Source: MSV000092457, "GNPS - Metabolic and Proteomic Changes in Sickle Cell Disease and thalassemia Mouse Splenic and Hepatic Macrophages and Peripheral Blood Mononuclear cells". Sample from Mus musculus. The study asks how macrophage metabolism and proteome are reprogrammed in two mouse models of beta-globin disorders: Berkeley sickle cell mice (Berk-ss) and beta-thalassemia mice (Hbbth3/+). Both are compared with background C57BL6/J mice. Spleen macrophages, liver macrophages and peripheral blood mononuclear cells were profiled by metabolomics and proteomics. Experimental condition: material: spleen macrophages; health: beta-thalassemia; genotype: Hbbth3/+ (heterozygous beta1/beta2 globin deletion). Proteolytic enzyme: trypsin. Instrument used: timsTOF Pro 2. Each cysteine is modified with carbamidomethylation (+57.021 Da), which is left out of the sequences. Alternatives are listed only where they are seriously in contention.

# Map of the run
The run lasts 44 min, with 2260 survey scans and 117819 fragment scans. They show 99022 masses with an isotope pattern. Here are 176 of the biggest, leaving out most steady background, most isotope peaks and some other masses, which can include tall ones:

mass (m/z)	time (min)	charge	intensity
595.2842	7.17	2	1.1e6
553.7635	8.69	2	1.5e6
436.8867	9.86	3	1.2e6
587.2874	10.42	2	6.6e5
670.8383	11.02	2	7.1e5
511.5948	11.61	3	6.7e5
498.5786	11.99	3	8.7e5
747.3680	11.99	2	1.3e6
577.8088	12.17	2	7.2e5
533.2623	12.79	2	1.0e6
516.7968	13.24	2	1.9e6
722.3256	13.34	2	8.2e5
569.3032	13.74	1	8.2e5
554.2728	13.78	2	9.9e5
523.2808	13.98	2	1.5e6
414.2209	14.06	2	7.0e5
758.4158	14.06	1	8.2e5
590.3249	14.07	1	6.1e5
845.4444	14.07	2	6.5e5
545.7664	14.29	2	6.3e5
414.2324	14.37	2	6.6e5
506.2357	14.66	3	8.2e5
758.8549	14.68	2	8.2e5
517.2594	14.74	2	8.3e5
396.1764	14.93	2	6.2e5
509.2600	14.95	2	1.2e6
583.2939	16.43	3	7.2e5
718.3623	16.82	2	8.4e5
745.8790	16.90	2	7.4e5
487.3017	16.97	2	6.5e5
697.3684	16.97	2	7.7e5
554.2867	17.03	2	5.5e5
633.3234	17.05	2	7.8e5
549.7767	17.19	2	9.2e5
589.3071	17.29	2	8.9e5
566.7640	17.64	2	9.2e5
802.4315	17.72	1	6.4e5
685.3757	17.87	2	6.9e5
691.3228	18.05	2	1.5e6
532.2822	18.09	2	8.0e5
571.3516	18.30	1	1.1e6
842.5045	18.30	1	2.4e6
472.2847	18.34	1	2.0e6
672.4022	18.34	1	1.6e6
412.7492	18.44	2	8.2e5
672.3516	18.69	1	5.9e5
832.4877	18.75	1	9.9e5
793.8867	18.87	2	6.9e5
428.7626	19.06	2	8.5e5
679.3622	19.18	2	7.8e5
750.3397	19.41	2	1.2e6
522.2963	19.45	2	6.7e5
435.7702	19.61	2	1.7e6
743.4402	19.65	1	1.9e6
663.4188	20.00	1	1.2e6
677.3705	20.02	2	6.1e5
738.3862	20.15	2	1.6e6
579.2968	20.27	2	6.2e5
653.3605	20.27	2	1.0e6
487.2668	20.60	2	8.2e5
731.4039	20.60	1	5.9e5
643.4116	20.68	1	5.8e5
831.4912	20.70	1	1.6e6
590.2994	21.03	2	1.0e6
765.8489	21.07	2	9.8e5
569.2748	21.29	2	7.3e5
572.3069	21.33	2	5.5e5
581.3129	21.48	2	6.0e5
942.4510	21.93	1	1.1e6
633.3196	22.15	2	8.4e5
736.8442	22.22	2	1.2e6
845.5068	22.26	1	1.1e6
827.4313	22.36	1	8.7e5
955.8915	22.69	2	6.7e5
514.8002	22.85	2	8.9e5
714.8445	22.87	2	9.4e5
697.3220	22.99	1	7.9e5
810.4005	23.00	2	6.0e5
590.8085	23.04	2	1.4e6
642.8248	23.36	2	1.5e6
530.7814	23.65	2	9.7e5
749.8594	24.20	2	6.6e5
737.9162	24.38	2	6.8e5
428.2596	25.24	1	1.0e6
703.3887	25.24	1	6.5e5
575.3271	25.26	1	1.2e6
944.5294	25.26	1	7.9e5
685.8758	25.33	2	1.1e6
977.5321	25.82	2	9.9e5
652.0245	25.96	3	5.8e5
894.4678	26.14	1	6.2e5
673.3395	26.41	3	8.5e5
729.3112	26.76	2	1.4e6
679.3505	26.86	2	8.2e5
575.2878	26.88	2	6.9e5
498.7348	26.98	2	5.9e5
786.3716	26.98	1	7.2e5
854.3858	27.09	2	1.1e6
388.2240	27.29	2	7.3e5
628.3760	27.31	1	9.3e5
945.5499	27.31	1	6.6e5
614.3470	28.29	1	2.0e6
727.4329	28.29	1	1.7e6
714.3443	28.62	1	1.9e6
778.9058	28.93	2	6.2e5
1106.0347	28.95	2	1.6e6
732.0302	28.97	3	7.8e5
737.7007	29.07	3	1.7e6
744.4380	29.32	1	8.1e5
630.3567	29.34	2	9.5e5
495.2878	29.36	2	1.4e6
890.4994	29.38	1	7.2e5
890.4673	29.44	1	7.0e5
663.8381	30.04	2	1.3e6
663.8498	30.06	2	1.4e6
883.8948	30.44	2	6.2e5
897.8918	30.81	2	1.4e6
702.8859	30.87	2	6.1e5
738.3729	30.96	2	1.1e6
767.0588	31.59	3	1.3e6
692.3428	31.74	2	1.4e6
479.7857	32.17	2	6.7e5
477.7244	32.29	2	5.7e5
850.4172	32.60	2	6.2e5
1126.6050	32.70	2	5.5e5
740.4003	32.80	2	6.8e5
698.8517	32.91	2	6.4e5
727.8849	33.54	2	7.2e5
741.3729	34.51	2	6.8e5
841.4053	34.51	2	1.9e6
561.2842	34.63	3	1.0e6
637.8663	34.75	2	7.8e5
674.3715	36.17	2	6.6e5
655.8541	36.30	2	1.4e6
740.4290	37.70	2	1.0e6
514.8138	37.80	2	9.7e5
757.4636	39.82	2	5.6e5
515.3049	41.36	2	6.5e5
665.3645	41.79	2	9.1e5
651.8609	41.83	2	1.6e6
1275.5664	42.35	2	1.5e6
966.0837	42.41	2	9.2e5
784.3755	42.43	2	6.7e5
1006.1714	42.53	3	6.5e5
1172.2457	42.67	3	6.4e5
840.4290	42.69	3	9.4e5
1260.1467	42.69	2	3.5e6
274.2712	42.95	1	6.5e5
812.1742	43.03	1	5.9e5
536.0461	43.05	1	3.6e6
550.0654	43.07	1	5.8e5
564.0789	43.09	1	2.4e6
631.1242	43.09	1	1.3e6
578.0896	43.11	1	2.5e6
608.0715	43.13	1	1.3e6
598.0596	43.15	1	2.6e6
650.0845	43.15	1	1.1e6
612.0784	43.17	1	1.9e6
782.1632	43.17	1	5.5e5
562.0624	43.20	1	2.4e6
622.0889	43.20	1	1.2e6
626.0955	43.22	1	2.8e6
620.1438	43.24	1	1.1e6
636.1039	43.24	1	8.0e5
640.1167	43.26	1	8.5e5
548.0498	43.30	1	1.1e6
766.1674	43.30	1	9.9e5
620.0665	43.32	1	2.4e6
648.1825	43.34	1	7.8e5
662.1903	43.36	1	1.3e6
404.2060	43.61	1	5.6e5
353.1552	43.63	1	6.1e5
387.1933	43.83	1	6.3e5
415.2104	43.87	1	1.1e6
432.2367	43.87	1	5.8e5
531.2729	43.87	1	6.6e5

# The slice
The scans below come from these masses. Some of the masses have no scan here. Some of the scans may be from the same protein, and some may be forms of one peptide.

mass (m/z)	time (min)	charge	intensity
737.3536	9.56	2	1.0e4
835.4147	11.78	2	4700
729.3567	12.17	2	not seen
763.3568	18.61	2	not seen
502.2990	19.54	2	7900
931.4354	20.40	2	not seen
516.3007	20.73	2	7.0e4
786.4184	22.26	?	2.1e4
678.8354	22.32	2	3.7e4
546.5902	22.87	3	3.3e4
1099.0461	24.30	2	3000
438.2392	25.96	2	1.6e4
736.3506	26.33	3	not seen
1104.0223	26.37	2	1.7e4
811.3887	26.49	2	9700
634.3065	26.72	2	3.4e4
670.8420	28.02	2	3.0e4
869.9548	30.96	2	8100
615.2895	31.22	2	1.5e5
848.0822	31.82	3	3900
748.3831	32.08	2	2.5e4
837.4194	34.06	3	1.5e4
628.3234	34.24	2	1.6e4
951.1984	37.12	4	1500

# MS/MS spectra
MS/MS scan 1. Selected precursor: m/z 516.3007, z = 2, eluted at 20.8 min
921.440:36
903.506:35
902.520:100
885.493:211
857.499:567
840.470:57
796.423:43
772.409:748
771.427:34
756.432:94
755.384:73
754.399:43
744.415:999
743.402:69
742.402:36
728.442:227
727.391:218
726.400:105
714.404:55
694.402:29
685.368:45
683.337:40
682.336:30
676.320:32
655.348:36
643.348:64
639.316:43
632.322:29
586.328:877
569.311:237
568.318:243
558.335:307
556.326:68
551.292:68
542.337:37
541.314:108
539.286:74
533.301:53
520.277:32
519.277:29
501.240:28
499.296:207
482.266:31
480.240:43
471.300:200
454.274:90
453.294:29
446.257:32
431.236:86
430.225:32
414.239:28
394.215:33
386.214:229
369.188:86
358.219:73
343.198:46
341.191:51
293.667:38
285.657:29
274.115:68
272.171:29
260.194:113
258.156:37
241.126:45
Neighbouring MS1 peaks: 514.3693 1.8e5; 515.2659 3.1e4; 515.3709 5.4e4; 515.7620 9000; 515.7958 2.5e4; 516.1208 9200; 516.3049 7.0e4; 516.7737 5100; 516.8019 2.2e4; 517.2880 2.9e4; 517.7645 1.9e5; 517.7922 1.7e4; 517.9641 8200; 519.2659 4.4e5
Ion assignments: b2-NH3+ = 241.126; b2+ = 258.156; y2+ = 260.194; int. SW = 274.115; b5++ = 293.667; int. TQL = 343.198; a3+ = 358.219; b3-NH3+ = 369.188; b3+ = 386.214; int. TQLS = 430.225; a4+ = 471.300; b4-NH3+ = 482.266; b4+ = 499.296; y4+ = 533.301; a5+ = 558.335; b5-H2O+ = 568.318; b5-NH3+ = 569.311; b5+ = 586.328; a6+ = 744.415; b6-H2O+ = 754.399; b6-NH3+ = 755.384; y6-H2O+ = 756.432; b6+ = 772.409; y7-H2O+ = 857.499; b7+ = 885.493
Leading candidate: RTQLSWLK (confidence 0.99)

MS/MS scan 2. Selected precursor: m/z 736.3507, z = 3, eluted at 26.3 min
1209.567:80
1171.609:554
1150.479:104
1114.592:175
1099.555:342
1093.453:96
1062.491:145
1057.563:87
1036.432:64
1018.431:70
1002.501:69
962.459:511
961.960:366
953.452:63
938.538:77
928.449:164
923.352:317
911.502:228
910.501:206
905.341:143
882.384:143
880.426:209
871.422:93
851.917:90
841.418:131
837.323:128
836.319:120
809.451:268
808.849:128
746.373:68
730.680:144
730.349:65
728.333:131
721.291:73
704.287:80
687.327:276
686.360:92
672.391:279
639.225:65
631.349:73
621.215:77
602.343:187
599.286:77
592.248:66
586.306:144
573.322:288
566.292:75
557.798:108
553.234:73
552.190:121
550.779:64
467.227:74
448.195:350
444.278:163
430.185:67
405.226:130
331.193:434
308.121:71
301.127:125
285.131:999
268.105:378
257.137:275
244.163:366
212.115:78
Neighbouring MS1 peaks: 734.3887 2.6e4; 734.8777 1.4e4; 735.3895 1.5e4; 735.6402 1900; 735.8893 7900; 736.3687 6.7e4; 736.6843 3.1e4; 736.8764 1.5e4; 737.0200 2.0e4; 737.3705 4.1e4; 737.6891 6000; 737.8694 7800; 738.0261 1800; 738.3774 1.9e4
Ion assignments: y2+ = 244.163; a2+ = 257.137; b2+ = 285.131; int. HY = 301.127; int. YGS = 308.121; y3+ = 331.193; y7++ = 405.226; b3-H2O+ = 430.185; y4+ = 444.278; b3+ = 448.195; int. THVE = 467.227; y10++ = 557.798; y5+ = 573.322; y11++ = 586.306; b5+ = 592.248; y6+ = 672.391; y13++ = 686.360; y19+++ = 687.327; b6+ = 721.291; prec-H2O+++ = 730.349; prec-NH3+++ = 730.680; b15-H2O++ = 808.849; y7+ = 809.451; b7+ = 836.319; b7+ 13C = 837.323; y16++ = 851.917; y17-H2O++ = 871.422; y17++ = 880.426; b16++ = 882.384; b8-H2O+ = 905.341; y8+ = 910.501; y8+ 13C = 911.502; b8+ = 923.352; y18-NH3++ = 953.452; y18++ = 961.960; y18++ 13C = 962.459; b9-H2O+ = 1018.431; b9+ = 1036.432; y9+ = 1057.563; b10+ = 1093.453; y10+ = 1114.592; b11+ = 1150.479; y11+ = 1171.609
Leading candidate: FHYGSEDSLGGFTHVEISPK (confidence 0.99)

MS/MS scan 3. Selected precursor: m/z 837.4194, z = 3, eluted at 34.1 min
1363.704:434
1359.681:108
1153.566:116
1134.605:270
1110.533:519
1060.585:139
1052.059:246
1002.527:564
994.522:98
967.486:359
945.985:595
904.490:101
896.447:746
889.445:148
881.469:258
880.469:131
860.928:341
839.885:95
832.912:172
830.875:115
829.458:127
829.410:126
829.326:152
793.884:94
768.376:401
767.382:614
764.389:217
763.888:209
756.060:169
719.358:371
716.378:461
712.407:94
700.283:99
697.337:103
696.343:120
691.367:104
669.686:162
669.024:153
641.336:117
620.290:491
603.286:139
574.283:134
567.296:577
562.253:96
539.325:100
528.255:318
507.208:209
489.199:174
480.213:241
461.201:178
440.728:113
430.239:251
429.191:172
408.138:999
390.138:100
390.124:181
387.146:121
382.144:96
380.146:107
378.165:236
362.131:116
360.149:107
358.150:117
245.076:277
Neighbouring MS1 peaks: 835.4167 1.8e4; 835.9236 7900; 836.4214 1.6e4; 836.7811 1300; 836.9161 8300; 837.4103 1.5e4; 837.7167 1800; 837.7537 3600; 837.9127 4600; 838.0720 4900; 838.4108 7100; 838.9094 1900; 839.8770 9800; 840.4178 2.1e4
Ion assignments: b2+ = 245.076; int. GHY = 358.150; int. DYV = 378.165; a3+ = 380.146; b3-H2O+ = 390.124; b3+ = 408.138; y4+ = 430.239; y8++ = 440.728; b4-H2O+ = 489.199; b4+ = 507.208; y5+ = 567.296; b10++ = 574.283; b5+ = 620.290; a6+ = 691.367; y6+ = 696.343; b6+ = 719.358; y20+++ = 756.060; y13++ = 763.888; y13++ 13C = 764.389; y7+ = 767.382; b8-H2O+ = 829.410; y15++ = 860.928; y8+ = 880.469; y16++ = 896.447; y17++ = 945.985; y9+ = 967.486; y18++ = 1002.527; y19++ = 1052.059; y10+ = 1153.566; y12+ = 1363.704
Leading candidate: EDYVLVAGHYPIWSIAEHGPTR (confidence 0.99)

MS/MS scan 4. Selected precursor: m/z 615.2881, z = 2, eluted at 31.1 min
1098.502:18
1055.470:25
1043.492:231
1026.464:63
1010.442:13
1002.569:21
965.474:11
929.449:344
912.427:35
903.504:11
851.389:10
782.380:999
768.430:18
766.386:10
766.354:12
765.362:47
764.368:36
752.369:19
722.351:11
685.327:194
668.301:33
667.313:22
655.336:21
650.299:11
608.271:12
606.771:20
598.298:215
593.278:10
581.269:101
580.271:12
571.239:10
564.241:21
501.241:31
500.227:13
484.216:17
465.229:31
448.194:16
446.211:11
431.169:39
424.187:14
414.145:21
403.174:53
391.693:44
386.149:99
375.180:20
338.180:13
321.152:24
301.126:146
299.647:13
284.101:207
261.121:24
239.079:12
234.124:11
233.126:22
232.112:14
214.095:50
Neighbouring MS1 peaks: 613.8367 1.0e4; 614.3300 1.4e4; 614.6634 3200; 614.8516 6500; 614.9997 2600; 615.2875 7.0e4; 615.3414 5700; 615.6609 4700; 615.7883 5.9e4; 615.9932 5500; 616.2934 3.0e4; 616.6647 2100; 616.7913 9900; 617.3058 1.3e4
Ion assignments: int. PY-CO = 233.126; int. PY = 261.121; b2-NH3+ = 284.101; y4++ = 299.647; b2+ = 301.126; y2-NH3+ = 321.152; y2+ = 338.180; y6++ = 391.693; int. PYY = 424.187; b3-NH3+ = 431.169; b3+ = 448.194; y7++ = 465.229; y3-NH3+ = 484.216; y3+ = 501.241; y4-NH3+ = 581.269; y4+ = 598.298; prec-NH3++ = 606.771; int. PSPYY = 608.271; y5-H2O+ = 667.313; y5-NH3+ = 668.301; y5+ = 685.327; y6-H2O+ = 764.368; y6-NH3+ = 765.362; y6+ = 782.380; y7-NH3+ = 912.427; y7+ = 929.449; y8-NH3+ = 1026.464; y8+ = 1043.492; b8+ = 1055.470
Leading candidate: WNFPSPYYR (confidence 0.99)

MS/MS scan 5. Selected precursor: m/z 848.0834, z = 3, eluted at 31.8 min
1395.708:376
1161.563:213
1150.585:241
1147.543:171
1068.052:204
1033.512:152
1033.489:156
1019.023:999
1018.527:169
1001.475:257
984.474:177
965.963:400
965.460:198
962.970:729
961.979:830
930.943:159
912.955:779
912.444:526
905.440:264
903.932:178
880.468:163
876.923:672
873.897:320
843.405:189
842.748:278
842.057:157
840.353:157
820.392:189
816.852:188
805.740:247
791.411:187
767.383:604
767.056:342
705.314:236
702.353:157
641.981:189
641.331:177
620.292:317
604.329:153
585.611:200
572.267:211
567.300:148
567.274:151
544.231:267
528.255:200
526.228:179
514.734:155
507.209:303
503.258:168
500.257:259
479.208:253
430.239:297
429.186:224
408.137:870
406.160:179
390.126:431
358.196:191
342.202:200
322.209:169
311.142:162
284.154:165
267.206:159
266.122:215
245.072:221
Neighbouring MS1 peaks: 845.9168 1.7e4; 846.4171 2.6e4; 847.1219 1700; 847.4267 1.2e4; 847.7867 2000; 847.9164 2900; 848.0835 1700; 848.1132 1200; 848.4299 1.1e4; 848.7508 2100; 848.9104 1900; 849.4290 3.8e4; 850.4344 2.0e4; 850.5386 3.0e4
Compared with scan 3, this peptide measures about 31.99 Da heavier. Shared peaks include scan 3's b3+, b4+, b5+, y4+, y5+, y7+ and y8+. Moved by the same mass, divided by the ion's charge: scan 3's y12+ to 1395.708, y15++ to 876.923, y16++ to 912.444, y17++ to 961.979, y18++ to 1018.527.
Ion assignments: y5++ = 284.154; b3-H2O+ = 390.126; b3+ = 408.137; int. AGHY = 429.186; y4+ = 430.239; b4+ = 507.209; y5+ = 567.300; b5+ = 620.292; y7+ = 767.383; y15++ = 876.923; y8+ = 880.468; y16-NH3++ = 903.932; y16++ = 912.444; y17++ = 961.979; b9+ = 984.474; y18++ = 1018.527; y19++ = 1068.052; b10+ = 1147.543; y12+ = 1395.708
Leading candidate: EDYVLVAGHYPIW[Dioxidation]SIAEHGPTR (confidence 0.85)

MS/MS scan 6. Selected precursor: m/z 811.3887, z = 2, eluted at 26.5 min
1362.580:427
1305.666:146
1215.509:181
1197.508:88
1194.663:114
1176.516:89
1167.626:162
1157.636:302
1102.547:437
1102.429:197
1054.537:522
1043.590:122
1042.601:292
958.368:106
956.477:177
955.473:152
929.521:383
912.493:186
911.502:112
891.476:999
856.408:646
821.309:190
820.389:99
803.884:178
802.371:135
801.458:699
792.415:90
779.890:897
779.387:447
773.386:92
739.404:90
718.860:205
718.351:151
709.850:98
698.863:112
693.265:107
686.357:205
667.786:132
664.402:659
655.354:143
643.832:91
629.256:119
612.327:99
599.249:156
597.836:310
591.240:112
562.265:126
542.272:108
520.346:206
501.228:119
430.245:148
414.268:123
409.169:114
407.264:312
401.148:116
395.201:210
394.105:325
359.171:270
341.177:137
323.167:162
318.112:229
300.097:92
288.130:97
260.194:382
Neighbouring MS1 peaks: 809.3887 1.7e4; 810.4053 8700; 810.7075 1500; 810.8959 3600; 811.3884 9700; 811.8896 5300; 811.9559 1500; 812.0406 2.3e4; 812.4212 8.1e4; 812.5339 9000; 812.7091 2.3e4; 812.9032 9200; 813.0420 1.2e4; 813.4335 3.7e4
Ion assignments: y2+ = 260.194; b3-H2O+ = 300.097; b3+ = 318.112; int. HGSL = 395.201; b4-CH4SO+ = 401.148; y3+ = 407.264; y4+ = 520.346; b11-H2O++ = 599.249; b6-CH4SO+ = 629.256; y11-H2O++ = 643.832; y6+ = 664.402; y12-CH4SO++ = 686.357; b6+ = 693.265; y12-NH3++ = 709.850; y12++ = 718.351; prec-CH4SO++ = 779.387; y7+ = 801.458; prec-H2O++ = 802.371; b7+ = 821.309; y8-H2O+ = 911.502; y8-NH3+ = 912.493; y8+ = 929.521; b8+ = 958.368; y9+ = 1042.601; b10+ = 1102.429; y10+ = 1157.636; b11-H2O+ = 1197.508; b11+ = 1215.509; b12+ = 1362.580
Leading candidate: GEMM[Oxidation]DLQHGSLFLK (confidence 0.95)

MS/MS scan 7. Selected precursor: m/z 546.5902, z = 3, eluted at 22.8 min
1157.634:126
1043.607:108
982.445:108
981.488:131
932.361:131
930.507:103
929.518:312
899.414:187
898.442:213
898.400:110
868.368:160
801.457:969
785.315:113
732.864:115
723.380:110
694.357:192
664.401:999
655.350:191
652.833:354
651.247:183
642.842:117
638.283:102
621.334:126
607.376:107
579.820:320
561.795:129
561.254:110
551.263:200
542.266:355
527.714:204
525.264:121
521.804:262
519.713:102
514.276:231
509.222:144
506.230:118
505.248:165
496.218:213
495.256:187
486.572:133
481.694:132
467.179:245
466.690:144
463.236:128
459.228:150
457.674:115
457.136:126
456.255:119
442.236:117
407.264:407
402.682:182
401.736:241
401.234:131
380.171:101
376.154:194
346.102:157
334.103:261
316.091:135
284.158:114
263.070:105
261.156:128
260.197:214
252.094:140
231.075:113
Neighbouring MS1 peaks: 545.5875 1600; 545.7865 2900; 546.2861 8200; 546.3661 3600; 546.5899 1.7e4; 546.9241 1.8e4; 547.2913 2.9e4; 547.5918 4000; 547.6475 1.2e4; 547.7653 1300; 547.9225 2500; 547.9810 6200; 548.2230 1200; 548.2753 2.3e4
Relative to scan 6, this peptide measures about 15.99 Da heavier. The peaks in common include scan 6's y2+, y3+, y6+, y7+, y8+ and y10+. Shifted by that mass: that scan's b3+ to 334.103.
Ion assignments: y2+ = 260.197; b3-H2O+ = 316.091; b3+ = 334.103; int. M[Oxidation]DL = 376.154; y7++ = 401.234; y3+ = 407.264; y8-H2O++ = 456.255; y9++ = 521.804; y5+ = 607.376; y11++ = 652.833; y6+ = 664.401; y7+ = 801.457; y8+ = 929.518; y10+ = 1157.634
Leading candidate: GEM[Oxidation]M[Oxidation]DLQHGSLFLK (confidence 0.99)

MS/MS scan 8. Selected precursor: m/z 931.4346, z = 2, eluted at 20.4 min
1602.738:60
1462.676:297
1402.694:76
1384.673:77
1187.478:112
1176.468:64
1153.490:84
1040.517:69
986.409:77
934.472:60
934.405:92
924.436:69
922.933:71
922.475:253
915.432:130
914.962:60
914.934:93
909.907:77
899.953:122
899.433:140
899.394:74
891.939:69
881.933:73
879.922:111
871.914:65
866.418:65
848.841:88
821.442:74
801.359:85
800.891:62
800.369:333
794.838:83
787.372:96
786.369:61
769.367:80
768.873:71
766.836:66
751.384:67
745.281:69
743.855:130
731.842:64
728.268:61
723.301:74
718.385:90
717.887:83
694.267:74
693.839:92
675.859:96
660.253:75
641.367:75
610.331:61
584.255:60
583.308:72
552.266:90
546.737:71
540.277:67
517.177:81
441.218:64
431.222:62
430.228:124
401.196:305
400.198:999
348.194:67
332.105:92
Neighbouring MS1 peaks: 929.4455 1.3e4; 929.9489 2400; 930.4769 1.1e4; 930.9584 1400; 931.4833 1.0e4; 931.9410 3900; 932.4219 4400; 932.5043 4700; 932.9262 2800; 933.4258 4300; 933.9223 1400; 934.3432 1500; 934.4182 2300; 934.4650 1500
Ion assignments: b3+ = 400.198; b5+ = 610.331; y12++ = 731.842; y13++ = 800.369; prec-CH4SO++ = 899.433; prec-NH3++ = 922.933; y12+ = 1462.676
Leading candidate: YVHPLTEEAIEEM[Oxidation]ER (confidence 0.90)

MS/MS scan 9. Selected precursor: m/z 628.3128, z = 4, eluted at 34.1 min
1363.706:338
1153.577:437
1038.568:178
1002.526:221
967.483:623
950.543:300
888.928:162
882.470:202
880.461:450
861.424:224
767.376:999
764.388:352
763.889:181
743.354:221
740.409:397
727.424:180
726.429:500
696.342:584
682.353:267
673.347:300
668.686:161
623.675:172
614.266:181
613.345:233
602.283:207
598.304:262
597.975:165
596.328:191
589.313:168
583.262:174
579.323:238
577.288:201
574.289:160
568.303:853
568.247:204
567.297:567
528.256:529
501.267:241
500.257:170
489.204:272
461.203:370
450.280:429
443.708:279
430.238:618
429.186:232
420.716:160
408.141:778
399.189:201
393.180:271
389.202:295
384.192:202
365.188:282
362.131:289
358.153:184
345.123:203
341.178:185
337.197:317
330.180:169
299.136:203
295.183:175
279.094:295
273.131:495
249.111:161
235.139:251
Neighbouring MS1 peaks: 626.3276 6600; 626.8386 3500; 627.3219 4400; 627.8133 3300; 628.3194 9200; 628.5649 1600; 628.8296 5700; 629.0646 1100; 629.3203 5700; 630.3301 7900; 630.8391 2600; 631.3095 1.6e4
Same neutral mass as scan 3, at another charge and at about the same time. Shared peaks include scan 3's y6+, y7+, y8+, y9+, y10+, y12+, y13++ and y18++.
Ion assignments: y7++ = 384.192; b3+ = 408.141; int. AGHY = 429.186; y4+ = 430.238; b4-H2O+ = 489.204; y5+ = 567.297; y15+++ = 574.289; y10++ = 577.288; y16+++ = 597.975; y16+++ 13C = 598.304; b5-H2O+ = 602.283; y18+++ = 668.686; y12-H2O++ = 673.347; y12++ = 682.353; y6+ = 696.342; y13++ = 763.889; y7+ = 767.376; y8+ = 880.461; y9+ = 967.483; y18++ = 1002.526; y10+ = 1153.577; y12+ = 1363.706
Leading candidate: EDYVLVAGHYPIWSIAEHGPTR (confidence 0.99)

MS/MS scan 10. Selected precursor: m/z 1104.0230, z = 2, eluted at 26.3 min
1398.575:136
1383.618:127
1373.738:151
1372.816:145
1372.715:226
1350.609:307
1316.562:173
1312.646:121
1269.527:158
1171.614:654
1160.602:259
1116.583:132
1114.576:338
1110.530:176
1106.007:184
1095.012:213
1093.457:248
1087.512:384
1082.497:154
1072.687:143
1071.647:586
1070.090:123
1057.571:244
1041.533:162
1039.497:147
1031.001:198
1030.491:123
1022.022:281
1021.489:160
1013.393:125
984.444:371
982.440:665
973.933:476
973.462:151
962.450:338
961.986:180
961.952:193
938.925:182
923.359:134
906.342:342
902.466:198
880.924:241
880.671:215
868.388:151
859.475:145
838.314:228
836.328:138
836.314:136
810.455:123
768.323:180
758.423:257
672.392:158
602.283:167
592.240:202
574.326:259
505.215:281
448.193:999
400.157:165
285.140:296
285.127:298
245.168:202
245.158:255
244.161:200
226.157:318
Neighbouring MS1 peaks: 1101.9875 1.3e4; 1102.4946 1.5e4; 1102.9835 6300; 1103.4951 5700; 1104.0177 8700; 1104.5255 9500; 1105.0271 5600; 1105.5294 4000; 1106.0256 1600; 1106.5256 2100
Same neutral mass as scan 2, at another charge and at about the same time. Shared peaks include that scan's b7+, b8+, b10+, y6+, y9+, y10+, y11+ and y18++.
Ion assignments: b2+ = 285.140; b3+ = 448.193; b4+ = 505.215; b5+ = 592.240; y6+ = 672.392; b14++ = 768.323; b7+ = 836.314; b8+ = 923.359; b17++ = 938.925; y18++ = 961.952; y18++ 13C = 962.450; b18++ = 982.440; y19-H2O++ = 1021.489; y19++ = 1030.491; y19++ 13C = 1031.001; y9+ = 1057.571; b10+ = 1093.457; prec-H2O++ = 1095.012; y10+ = 1114.576; y11+ = 1171.614; b13+ = 1398.575
Leading candidate: FHYGSEDSLGGFTHVEISPK (confidence 0.99)

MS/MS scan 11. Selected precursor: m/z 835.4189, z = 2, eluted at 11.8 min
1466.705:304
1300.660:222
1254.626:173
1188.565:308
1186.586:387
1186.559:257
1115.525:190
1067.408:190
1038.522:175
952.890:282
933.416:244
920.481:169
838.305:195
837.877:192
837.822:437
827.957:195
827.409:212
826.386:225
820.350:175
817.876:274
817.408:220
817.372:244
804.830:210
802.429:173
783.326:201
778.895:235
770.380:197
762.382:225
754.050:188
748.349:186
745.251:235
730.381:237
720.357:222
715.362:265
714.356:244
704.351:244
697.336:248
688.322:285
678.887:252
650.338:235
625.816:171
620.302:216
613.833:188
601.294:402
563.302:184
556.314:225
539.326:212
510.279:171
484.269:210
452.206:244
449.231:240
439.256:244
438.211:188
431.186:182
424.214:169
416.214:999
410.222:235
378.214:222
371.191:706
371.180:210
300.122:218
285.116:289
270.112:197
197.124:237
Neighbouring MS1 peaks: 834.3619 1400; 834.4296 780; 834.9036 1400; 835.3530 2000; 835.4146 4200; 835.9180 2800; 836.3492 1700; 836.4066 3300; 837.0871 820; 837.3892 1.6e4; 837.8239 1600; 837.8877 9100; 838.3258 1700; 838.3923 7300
Ion assignments: b3+ = 371.191; y4+ = 416.214; b4+ = 484.269; y6+ = 601.294; y12++ = 650.338; y13++ = 714.356; b14++ = 762.382; y14-NH3++ = 770.380; y14++ = 778.895; y10+ = 1115.525; y11+ = 1186.559; b11+ = 1254.626; b13+ = 1466.705
Leading candidate: LEQIAEEQKANPDGK (confidence 0.99)

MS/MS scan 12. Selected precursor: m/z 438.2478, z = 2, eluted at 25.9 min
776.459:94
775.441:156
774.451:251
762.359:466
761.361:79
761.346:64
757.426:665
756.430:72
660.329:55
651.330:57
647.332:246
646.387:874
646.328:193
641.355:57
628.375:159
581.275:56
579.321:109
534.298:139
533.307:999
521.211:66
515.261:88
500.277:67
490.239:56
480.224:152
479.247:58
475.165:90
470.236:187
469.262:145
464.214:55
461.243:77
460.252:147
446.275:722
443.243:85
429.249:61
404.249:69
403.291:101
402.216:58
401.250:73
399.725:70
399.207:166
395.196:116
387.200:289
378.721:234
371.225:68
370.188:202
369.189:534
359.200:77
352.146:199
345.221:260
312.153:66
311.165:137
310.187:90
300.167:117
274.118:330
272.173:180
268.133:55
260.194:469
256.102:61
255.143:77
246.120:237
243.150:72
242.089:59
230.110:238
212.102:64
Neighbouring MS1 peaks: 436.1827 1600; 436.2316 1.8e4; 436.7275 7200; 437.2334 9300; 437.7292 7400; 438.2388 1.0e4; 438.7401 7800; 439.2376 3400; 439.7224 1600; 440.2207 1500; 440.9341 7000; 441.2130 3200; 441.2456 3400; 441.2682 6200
Compared with scan 1, this peptide measures about 156.11 Da lighter. Recurring here: scan 1's y2+ and y4+. Moved by the same mass: that scan's b3+ to 230.110 (b2+ here).
Ion assignments: b2-H2O+ = 212.102; b2+ = 230.110; y2+ = 260.194; int. WL-CO = 272.173; int. SW = 274.118; int. WL = 300.167; int. LSW-H2O = 369.189; y6-H2O++ = 378.721; int. LSW = 387.200; prec-H2O++ = 429.249; y3+ = 446.275; int. QLSW = 515.261; y4+ = 533.307; y5-H2O+ = 628.375; y5+ = 646.387; y6-H2O+ = 756.430; y6-NH3+ = 757.426; y6+ = 774.451
Leading candidate: TQLSWLK (confidence 0.99)

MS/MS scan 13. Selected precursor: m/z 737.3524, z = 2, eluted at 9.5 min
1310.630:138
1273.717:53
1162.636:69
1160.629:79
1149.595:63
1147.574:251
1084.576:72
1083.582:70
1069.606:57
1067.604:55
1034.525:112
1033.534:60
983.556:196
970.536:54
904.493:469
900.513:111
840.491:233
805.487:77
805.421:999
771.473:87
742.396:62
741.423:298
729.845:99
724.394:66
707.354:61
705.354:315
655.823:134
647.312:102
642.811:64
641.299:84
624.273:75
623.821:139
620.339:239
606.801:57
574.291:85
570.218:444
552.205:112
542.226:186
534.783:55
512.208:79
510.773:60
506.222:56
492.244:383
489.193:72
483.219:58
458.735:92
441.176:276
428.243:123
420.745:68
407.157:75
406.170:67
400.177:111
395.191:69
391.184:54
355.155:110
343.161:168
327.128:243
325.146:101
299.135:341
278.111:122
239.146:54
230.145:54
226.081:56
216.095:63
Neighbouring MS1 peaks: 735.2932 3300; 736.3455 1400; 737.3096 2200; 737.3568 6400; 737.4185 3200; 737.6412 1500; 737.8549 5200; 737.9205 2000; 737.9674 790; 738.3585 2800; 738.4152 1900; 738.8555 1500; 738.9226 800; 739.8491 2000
Ion assignments: int. YN = 278.111; a2+ = 299.135; b2+ = 327.128; int. NEV = 343.161; y3+ = 395.191; int. YNE = 407.157; b3+ = 441.176; b8-NH3++ = 483.219; y4+ = 492.244; int. YNEV = 506.222; a4+ = 542.226; b4-H2O+ = 552.205; b4+ = 570.218; y10++ = 574.291; y5+ = 620.339; y11-CH4SO++ = 623.821; y11-NH3++ = 647.312; y11++ = 655.823; prec-CH4SO++ = 705.354; y7-CH4SO+ = 741.423; y7+ = 805.421; y8-CH4SO+ = 840.491; y8+ = 904.493; y9+ = 1033.534; y10-CH4SO+ = 1083.582; y10+ = 1147.574; y11+ = 1310.630
Leading candidate: YYNEVGQKPTM[Oxidation]K (confidence 0.99)
Likely also present: TVLIM[Oxidation]ELINNVAK, charge 2, m/z 737.42; its peaks: y7+ = 771.473; y8+ = 900.513; y10+ = 1160.629; y11+ = 1273.717

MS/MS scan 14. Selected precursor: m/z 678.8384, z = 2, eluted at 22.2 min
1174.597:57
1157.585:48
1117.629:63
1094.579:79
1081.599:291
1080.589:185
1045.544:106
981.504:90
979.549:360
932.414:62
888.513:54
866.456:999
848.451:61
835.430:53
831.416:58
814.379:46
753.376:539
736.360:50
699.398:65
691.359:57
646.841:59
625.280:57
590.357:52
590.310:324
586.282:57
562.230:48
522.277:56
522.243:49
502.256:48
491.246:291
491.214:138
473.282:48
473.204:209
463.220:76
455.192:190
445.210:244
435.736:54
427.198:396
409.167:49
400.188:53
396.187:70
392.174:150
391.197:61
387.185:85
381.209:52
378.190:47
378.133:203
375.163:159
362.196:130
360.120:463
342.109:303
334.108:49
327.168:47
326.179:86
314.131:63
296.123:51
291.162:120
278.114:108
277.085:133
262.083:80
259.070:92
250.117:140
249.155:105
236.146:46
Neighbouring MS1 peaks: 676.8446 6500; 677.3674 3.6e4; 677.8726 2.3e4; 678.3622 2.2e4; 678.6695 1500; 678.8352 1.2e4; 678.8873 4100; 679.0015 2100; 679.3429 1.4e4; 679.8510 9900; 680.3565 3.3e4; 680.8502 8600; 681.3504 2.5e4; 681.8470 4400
Ion assignments: b2-H2O+ = 259.070; b2+ = 277.085; y3+ = 291.162; b3-CH4SO+ = 314.131; b3-H2O+ = 360.120; b3+ = 378.133; int. VEAS = 387.185; a4+ = 463.220; b4-H2O+ = 473.204; b4+ = 491.214; y5+ = 491.246; b5-H2O+ = 586.282; y6+ = 590.310; prec-CH4SO++ = 646.841; y7-NH3+ = 736.360; y7+ = 753.376; y8-H2O+ = 848.451; y8+ = 866.456; y9+ = 979.549; y10+ = 1080.589
Leading candidate: EM[Oxidation]TIIYVEASGK (confidence 0.99)

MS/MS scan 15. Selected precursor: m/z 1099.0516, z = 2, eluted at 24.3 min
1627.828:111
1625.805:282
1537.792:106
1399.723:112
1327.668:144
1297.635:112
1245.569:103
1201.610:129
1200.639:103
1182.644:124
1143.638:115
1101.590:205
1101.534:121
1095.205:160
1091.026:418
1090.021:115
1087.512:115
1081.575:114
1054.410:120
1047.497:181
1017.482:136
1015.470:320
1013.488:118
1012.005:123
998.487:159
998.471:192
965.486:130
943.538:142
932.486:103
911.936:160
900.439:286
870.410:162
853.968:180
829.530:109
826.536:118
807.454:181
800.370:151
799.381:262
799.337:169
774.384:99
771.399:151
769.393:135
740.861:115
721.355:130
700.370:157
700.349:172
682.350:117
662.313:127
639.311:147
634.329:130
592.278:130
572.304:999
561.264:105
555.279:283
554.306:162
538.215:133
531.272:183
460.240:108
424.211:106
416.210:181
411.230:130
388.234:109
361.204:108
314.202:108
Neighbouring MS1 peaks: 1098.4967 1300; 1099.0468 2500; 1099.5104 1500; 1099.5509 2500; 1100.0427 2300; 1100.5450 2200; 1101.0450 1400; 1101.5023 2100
Ion assignments: y3+ = 361.204; b5+ = 460.240; y5-NH3+ = 555.279; y5+ = 572.304; b7+ = 662.313; y6-H2O+ = 682.350; y6+ = 700.370; b15-NH3++ = 740.861; y7+ = 771.399; b8+ = 799.381; b9+ = 870.410; y8+ = 900.439; b10+ = 998.471; y19++ = 1012.005; b20-NH3++ = 1017.482; b13+ = 1297.635; y12+ = 1327.668; b16+ = 1625.805
Leading candidate: SSLATMAHAQSLVEAQPNVDK (confidence 0.99)

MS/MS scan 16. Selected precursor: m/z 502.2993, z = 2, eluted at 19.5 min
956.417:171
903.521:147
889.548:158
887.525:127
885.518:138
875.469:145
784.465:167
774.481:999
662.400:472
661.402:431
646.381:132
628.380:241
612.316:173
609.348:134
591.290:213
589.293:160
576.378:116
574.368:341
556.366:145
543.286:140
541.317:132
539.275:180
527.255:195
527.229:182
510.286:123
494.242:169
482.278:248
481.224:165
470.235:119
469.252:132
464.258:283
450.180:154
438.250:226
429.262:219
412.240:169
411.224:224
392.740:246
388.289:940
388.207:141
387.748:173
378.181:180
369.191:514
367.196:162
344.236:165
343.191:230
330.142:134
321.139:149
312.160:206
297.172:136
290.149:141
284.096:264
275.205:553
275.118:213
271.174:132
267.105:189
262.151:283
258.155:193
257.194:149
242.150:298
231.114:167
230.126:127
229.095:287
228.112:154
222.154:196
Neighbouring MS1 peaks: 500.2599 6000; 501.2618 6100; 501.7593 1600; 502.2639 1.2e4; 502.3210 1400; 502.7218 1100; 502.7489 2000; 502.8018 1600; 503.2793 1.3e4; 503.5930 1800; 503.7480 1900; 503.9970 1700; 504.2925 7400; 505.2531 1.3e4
Against scan 12, the neutral mass is about 128.10 Da heavier. Shifted by that mass: scan 12's y2+ to 388.289 (y3+ here), y3+ to 574.368 (y4+ here), y4+ to 661.402 (y5+ here), y5+ to 774.481 (y6+ here).
Ion assignments: y2-H2O+ = 257.194; y2+ = 275.205; b3+ = 343.191; y6++ = 387.748; y3+ = 388.289; y4+ = 574.368; y5+ = 661.402; y6+ = 774.481; y7-NH3+ = 885.518
Leading candidate: TQLSWLKK (confidence 0.99)

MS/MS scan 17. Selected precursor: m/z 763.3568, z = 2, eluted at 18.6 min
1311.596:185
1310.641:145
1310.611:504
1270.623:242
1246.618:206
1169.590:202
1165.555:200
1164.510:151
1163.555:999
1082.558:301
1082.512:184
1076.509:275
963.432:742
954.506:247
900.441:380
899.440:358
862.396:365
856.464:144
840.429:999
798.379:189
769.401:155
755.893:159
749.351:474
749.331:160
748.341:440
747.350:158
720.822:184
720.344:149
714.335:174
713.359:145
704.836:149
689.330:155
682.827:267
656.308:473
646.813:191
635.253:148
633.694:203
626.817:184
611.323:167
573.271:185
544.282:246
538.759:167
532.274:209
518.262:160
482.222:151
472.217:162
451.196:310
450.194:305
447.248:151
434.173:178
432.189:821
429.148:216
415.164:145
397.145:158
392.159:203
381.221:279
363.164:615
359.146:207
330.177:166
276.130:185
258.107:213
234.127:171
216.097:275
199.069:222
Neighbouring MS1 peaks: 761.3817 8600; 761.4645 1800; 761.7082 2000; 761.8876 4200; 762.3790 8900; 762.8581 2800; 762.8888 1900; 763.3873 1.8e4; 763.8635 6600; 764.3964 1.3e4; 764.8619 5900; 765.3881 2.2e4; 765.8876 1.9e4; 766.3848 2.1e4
Ion assignments: b2-NH3+ = 199.069; b2+ = 216.097; b3+ = 363.164; y3+ = 381.221; b4-H2O+ = 432.189; b4+ = 450.194; y8++ = 482.222; y9++ = 538.759; y4+ = 544.282; y10-H2O++ = 573.271; y11-H2O++ = 646.813; y6+ = 748.341; y7+ = 862.396; y8+ = 963.432; y9+ = 1076.509; y10+ = 1163.555; y11-CH4SO+ = 1246.618; y11+ = 1310.611
Leading candidate: SQFSLTNGM[Oxidation]YPHK (confidence 0.99)

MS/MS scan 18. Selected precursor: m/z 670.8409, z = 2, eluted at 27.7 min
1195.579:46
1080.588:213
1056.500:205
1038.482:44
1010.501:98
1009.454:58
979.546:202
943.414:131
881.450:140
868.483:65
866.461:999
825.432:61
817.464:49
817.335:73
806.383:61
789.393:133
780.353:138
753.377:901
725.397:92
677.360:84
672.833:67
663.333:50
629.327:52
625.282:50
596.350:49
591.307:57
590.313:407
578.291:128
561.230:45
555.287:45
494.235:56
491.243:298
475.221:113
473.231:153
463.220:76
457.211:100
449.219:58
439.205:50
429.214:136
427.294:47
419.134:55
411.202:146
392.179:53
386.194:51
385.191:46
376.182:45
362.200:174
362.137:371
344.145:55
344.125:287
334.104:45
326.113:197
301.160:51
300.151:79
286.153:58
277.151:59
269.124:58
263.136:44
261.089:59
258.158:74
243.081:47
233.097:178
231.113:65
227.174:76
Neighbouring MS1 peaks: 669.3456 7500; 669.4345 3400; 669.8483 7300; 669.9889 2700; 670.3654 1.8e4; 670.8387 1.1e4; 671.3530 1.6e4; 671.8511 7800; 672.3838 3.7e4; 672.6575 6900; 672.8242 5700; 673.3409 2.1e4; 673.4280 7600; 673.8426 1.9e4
Compared with scan 14, the neutral mass is about 15.99 Da lighter. The peaks in common include scan 14's y5+, y6+, y7+, y8+, y9+ and y10+. Moved by the same mass: that scan's b2+ to 261.089, b3+ to 362.137, b4+ to 475.221.
Ion assignments: int. II = 227.174; a2+ = 233.097; b2-H2O+ = 243.081; b2+ = 261.089; b3-H2O+ = 344.125; b3+ = 362.137; y4+ = 362.200; int. YVE = 392.179; b4-H2O+ = 457.211; int. YVEA = 463.220; y5-H2O+ = 473.231; b4+ = 475.221; y5+ = 491.243; y6+ = 590.313; y7+ = 753.377; y8+ = 866.461; y9+ = 979.546; y10+ = 1080.588
Leading candidate: EMTIIYVEASGK (confidence 0.99)
Likely also present: WVIYTTEMNGK, charge 2, m/z 671.33; its peaks: b2+ = 286.153; y4+ = 449.219; y7+ = 780.353; y8+ = 943.414; y9+ = 1056.500

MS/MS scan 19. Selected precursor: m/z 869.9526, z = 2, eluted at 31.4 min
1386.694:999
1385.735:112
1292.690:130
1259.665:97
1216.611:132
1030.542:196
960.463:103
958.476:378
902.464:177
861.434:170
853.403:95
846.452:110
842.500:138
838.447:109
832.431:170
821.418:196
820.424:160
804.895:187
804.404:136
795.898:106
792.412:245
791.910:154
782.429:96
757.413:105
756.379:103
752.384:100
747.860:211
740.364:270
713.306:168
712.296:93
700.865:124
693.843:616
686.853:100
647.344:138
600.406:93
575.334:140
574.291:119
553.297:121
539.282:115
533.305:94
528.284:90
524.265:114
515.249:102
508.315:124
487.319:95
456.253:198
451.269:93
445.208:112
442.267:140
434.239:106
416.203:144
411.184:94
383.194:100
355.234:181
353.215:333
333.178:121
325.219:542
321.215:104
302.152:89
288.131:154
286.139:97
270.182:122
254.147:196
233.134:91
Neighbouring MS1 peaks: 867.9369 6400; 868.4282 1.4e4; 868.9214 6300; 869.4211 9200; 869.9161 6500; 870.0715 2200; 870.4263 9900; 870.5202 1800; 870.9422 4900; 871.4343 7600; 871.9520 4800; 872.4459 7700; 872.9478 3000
Ion assignments: b3+ = 254.147; a4+ = 325.219; b4+ = 353.215; y4-H2O+ = 442.267; y12++ = 693.843; y14++ = 791.910; y14++ 13C = 792.412; y7+ = 804.404; y15++ = 820.424; b8+ = 838.447; prec-NH3++ = 861.434; y9+ = 958.476; y12+ = 1386.694
Leading candidate: VGPVPW[Dioxidation]LGPQTDEAIK (confidence 0.40)

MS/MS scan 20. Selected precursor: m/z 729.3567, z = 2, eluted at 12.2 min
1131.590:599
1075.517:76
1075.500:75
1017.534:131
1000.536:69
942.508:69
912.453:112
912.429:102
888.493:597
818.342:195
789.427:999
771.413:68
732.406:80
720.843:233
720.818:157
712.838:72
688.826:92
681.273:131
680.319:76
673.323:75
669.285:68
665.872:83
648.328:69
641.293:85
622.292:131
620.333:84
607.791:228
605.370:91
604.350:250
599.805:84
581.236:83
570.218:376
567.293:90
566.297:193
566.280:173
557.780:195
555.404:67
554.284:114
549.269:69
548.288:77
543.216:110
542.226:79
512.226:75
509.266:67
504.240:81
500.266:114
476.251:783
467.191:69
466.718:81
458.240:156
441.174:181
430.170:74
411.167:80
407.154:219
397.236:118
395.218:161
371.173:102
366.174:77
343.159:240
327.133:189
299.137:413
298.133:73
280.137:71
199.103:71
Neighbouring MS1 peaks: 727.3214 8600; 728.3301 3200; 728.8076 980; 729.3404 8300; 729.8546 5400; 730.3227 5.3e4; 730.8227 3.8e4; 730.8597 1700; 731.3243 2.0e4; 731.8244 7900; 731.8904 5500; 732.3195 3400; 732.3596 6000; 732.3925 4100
Relative to scan 13, this peptide measures about 15.99 Da lighter. Recurring here: scan 13's b2+, b3+ and b4+. Moved by the same mass: scan 13's y4+ to 476.251, y5+ to 604.350, y7+ to 789.427, y8+ to 888.493, y9+ to 1017.534.
Ion assignments: a2+ = 299.137; b2+ = 327.133; int. NEV = 343.159; y7++ = 395.218; int. YNE = 407.154; b3+ = 441.174; y4-H2O+ = 458.240; y4+ = 476.251; y9-H2O++ = 500.266; y9++ = 509.266; a4+ = 542.226; y10-NH3++ = 557.780; y10++ = 566.297; b4+ = 570.218; y5+ = 604.350; a5+ = 641.293; b5+ = 669.285; prec-NH3++ = 720.843; y6+ = 732.406; y7-H2O+ = 771.413; y7+ = 789.427; y8+ = 888.493; y9+ = 1017.534; y10+ = 1131.590
Leading candidate: YYNEVGQKPTMK (confidence 0.99)

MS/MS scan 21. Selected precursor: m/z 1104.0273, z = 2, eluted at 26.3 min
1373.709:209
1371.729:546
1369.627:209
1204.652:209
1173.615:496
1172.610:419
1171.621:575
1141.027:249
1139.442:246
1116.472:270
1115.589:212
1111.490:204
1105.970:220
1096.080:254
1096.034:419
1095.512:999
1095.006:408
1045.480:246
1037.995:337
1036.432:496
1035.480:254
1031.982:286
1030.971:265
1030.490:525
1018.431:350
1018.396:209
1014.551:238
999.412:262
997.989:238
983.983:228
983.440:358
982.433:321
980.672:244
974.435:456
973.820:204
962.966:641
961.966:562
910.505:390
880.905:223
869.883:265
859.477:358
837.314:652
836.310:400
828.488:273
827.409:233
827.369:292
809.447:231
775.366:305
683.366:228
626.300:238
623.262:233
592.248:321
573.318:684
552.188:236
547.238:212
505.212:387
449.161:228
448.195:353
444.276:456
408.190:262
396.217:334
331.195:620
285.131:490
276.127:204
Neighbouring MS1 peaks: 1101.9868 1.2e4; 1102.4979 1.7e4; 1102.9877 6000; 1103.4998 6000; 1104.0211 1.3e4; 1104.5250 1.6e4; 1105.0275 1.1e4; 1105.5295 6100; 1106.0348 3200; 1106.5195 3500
The same precursor as scan 10 and at about the same time. The peaks in common include that scan's b3+, b4+, b5+, b7+, b18++, y11+, y18++ and y19++.
Ion assignments: b2+ = 285.131; y3+ = 331.195; y4+ = 444.276; b3+ = 448.195; b4+ = 505.212; b10++ = 547.238; y5+ = 573.318; b5+ = 592.248; y7+ = 809.447; b7+ = 836.310; y8+ = 910.505; y18++ = 961.966; b18++ = 982.433; b9-H2O+ = 1018.431; y19++ = 1030.490; b19++ = 1030.971; b9+ = 1036.432; prec-H2O++ = 1095.006; prec-NH3++ = 1095.512; y11+ = 1171.621; y13+ = 1371.729
Leading candidate: FHYGSEDSLGGFTHVEISPK (confidence 0.99)

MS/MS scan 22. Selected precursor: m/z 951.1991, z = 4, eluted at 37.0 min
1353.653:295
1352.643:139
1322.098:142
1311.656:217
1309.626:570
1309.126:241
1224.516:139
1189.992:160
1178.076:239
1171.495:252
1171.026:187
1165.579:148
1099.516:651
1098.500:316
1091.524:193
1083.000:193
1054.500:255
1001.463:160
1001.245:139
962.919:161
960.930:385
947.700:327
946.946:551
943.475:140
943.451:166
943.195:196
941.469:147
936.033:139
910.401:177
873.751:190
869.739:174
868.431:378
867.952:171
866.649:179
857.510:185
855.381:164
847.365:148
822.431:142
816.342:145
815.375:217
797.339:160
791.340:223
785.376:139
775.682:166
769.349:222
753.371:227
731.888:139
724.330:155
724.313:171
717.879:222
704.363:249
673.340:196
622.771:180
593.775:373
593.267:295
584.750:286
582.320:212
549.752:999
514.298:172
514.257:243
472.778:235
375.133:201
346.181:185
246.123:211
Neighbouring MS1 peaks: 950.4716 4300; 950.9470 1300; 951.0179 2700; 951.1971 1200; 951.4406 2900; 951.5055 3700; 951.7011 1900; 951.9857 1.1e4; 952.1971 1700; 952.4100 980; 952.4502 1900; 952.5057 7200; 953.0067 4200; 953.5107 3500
Ion assignments: int. DVC = 375.133; b9++ = 472.778; y4+ = 514.257; y9++ = 549.752; y10-NH3++ = 584.750; y10++ = 593.267; y10++ 13C = 593.775; b19+++ = 704.363; y12++ = 724.330; y7-NH3+ = 855.381; b8+ = 857.510; b16++ = 867.952; y15++ = 910.401; b17++ = 941.469; prec-NH3++++ = 946.946; y16++ = 960.930; y8+ = 1001.463; y9+ = 1098.500; y19++ = 1171.026; b21++ = 1178.076; b23++ = 1309.126; b23++ 13C = 1309.626; b24++ = 1352.643
Leading candidate: VPLPHSILSESSDVCLFTKDEFDSPEQTEGFYK (confidence 0.90)

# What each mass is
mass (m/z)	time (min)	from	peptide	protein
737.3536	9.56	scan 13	YYNEVGQKPTM[Oxidation]K	Fech
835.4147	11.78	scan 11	LEQIAEEQKANPDGK	Raly
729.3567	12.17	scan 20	YYNEVGQKPTMK	Fech
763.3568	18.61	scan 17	SQFSLTNGM[Oxidation]YPHK	Rpl6
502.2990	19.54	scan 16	TQLSWLKK	Acp5
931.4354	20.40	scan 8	YVHPLTEEAIEEM[Oxidation]ER	Fech
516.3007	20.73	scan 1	RTQLSWLK	Acp5
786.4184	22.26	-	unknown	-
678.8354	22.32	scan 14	EM[Oxidation]TIIYVEASGK	Acp5
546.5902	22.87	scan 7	GEM[Oxidation]M[Oxidation]DLQHGSLFLK	Ldha
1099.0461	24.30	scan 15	SSLATMAHAQSLVEAQPNVDK	Ogdh
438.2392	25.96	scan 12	TQLSWLK	Acp5
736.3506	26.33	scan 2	FHYGSEDSLGGFTHVEISPK	Acp5
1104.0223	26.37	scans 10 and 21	FHYGSEDSLGGFTHVEISPK	Acp5
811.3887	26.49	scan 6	GEMM[Oxidation]DLQHGSLFLK	Ldha
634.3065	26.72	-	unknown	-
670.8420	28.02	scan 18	EMTIIYVEASGK	Acp5
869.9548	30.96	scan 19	VGPVPW[Dioxidation]LGPQTDEAIK (only a guess)	Fech, if the peptide is right
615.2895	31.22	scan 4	WNFPSPYYR	Acp5
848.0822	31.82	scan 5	EDYVLVAGHYPIW[Dioxidation]SIAEHGPTR	Acp5
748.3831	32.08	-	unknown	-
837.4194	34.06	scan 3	EDYVLVAGHYPIWSIAEHGPTR	Acp5
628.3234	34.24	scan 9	EDYVLVAGHYPIWSIAEHGPTR	Acp5
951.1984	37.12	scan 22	VPLPHSILSESSDVCLFTKDEFDSPEQTEGFYK	Rsl1d1

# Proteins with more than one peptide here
- Scans 1, 2, 3, 4, 5, 9, 10, 12, 14, 16, 18 and 21: 7 peptides of Tartrate-resistant acid phosphatase type 5 (Acp5, Q05117). These scans cover residues 132-140, 184-192, 199-220 and 283-314 of its 327 residues.
- Scans 8, 13 and 20: 2 peptides of Ferrochelatase, mitochondrial (Fech, P22315). These scans cover residues 164-178 and 208-219 of its 422 residues. Scan 19 may belong here too.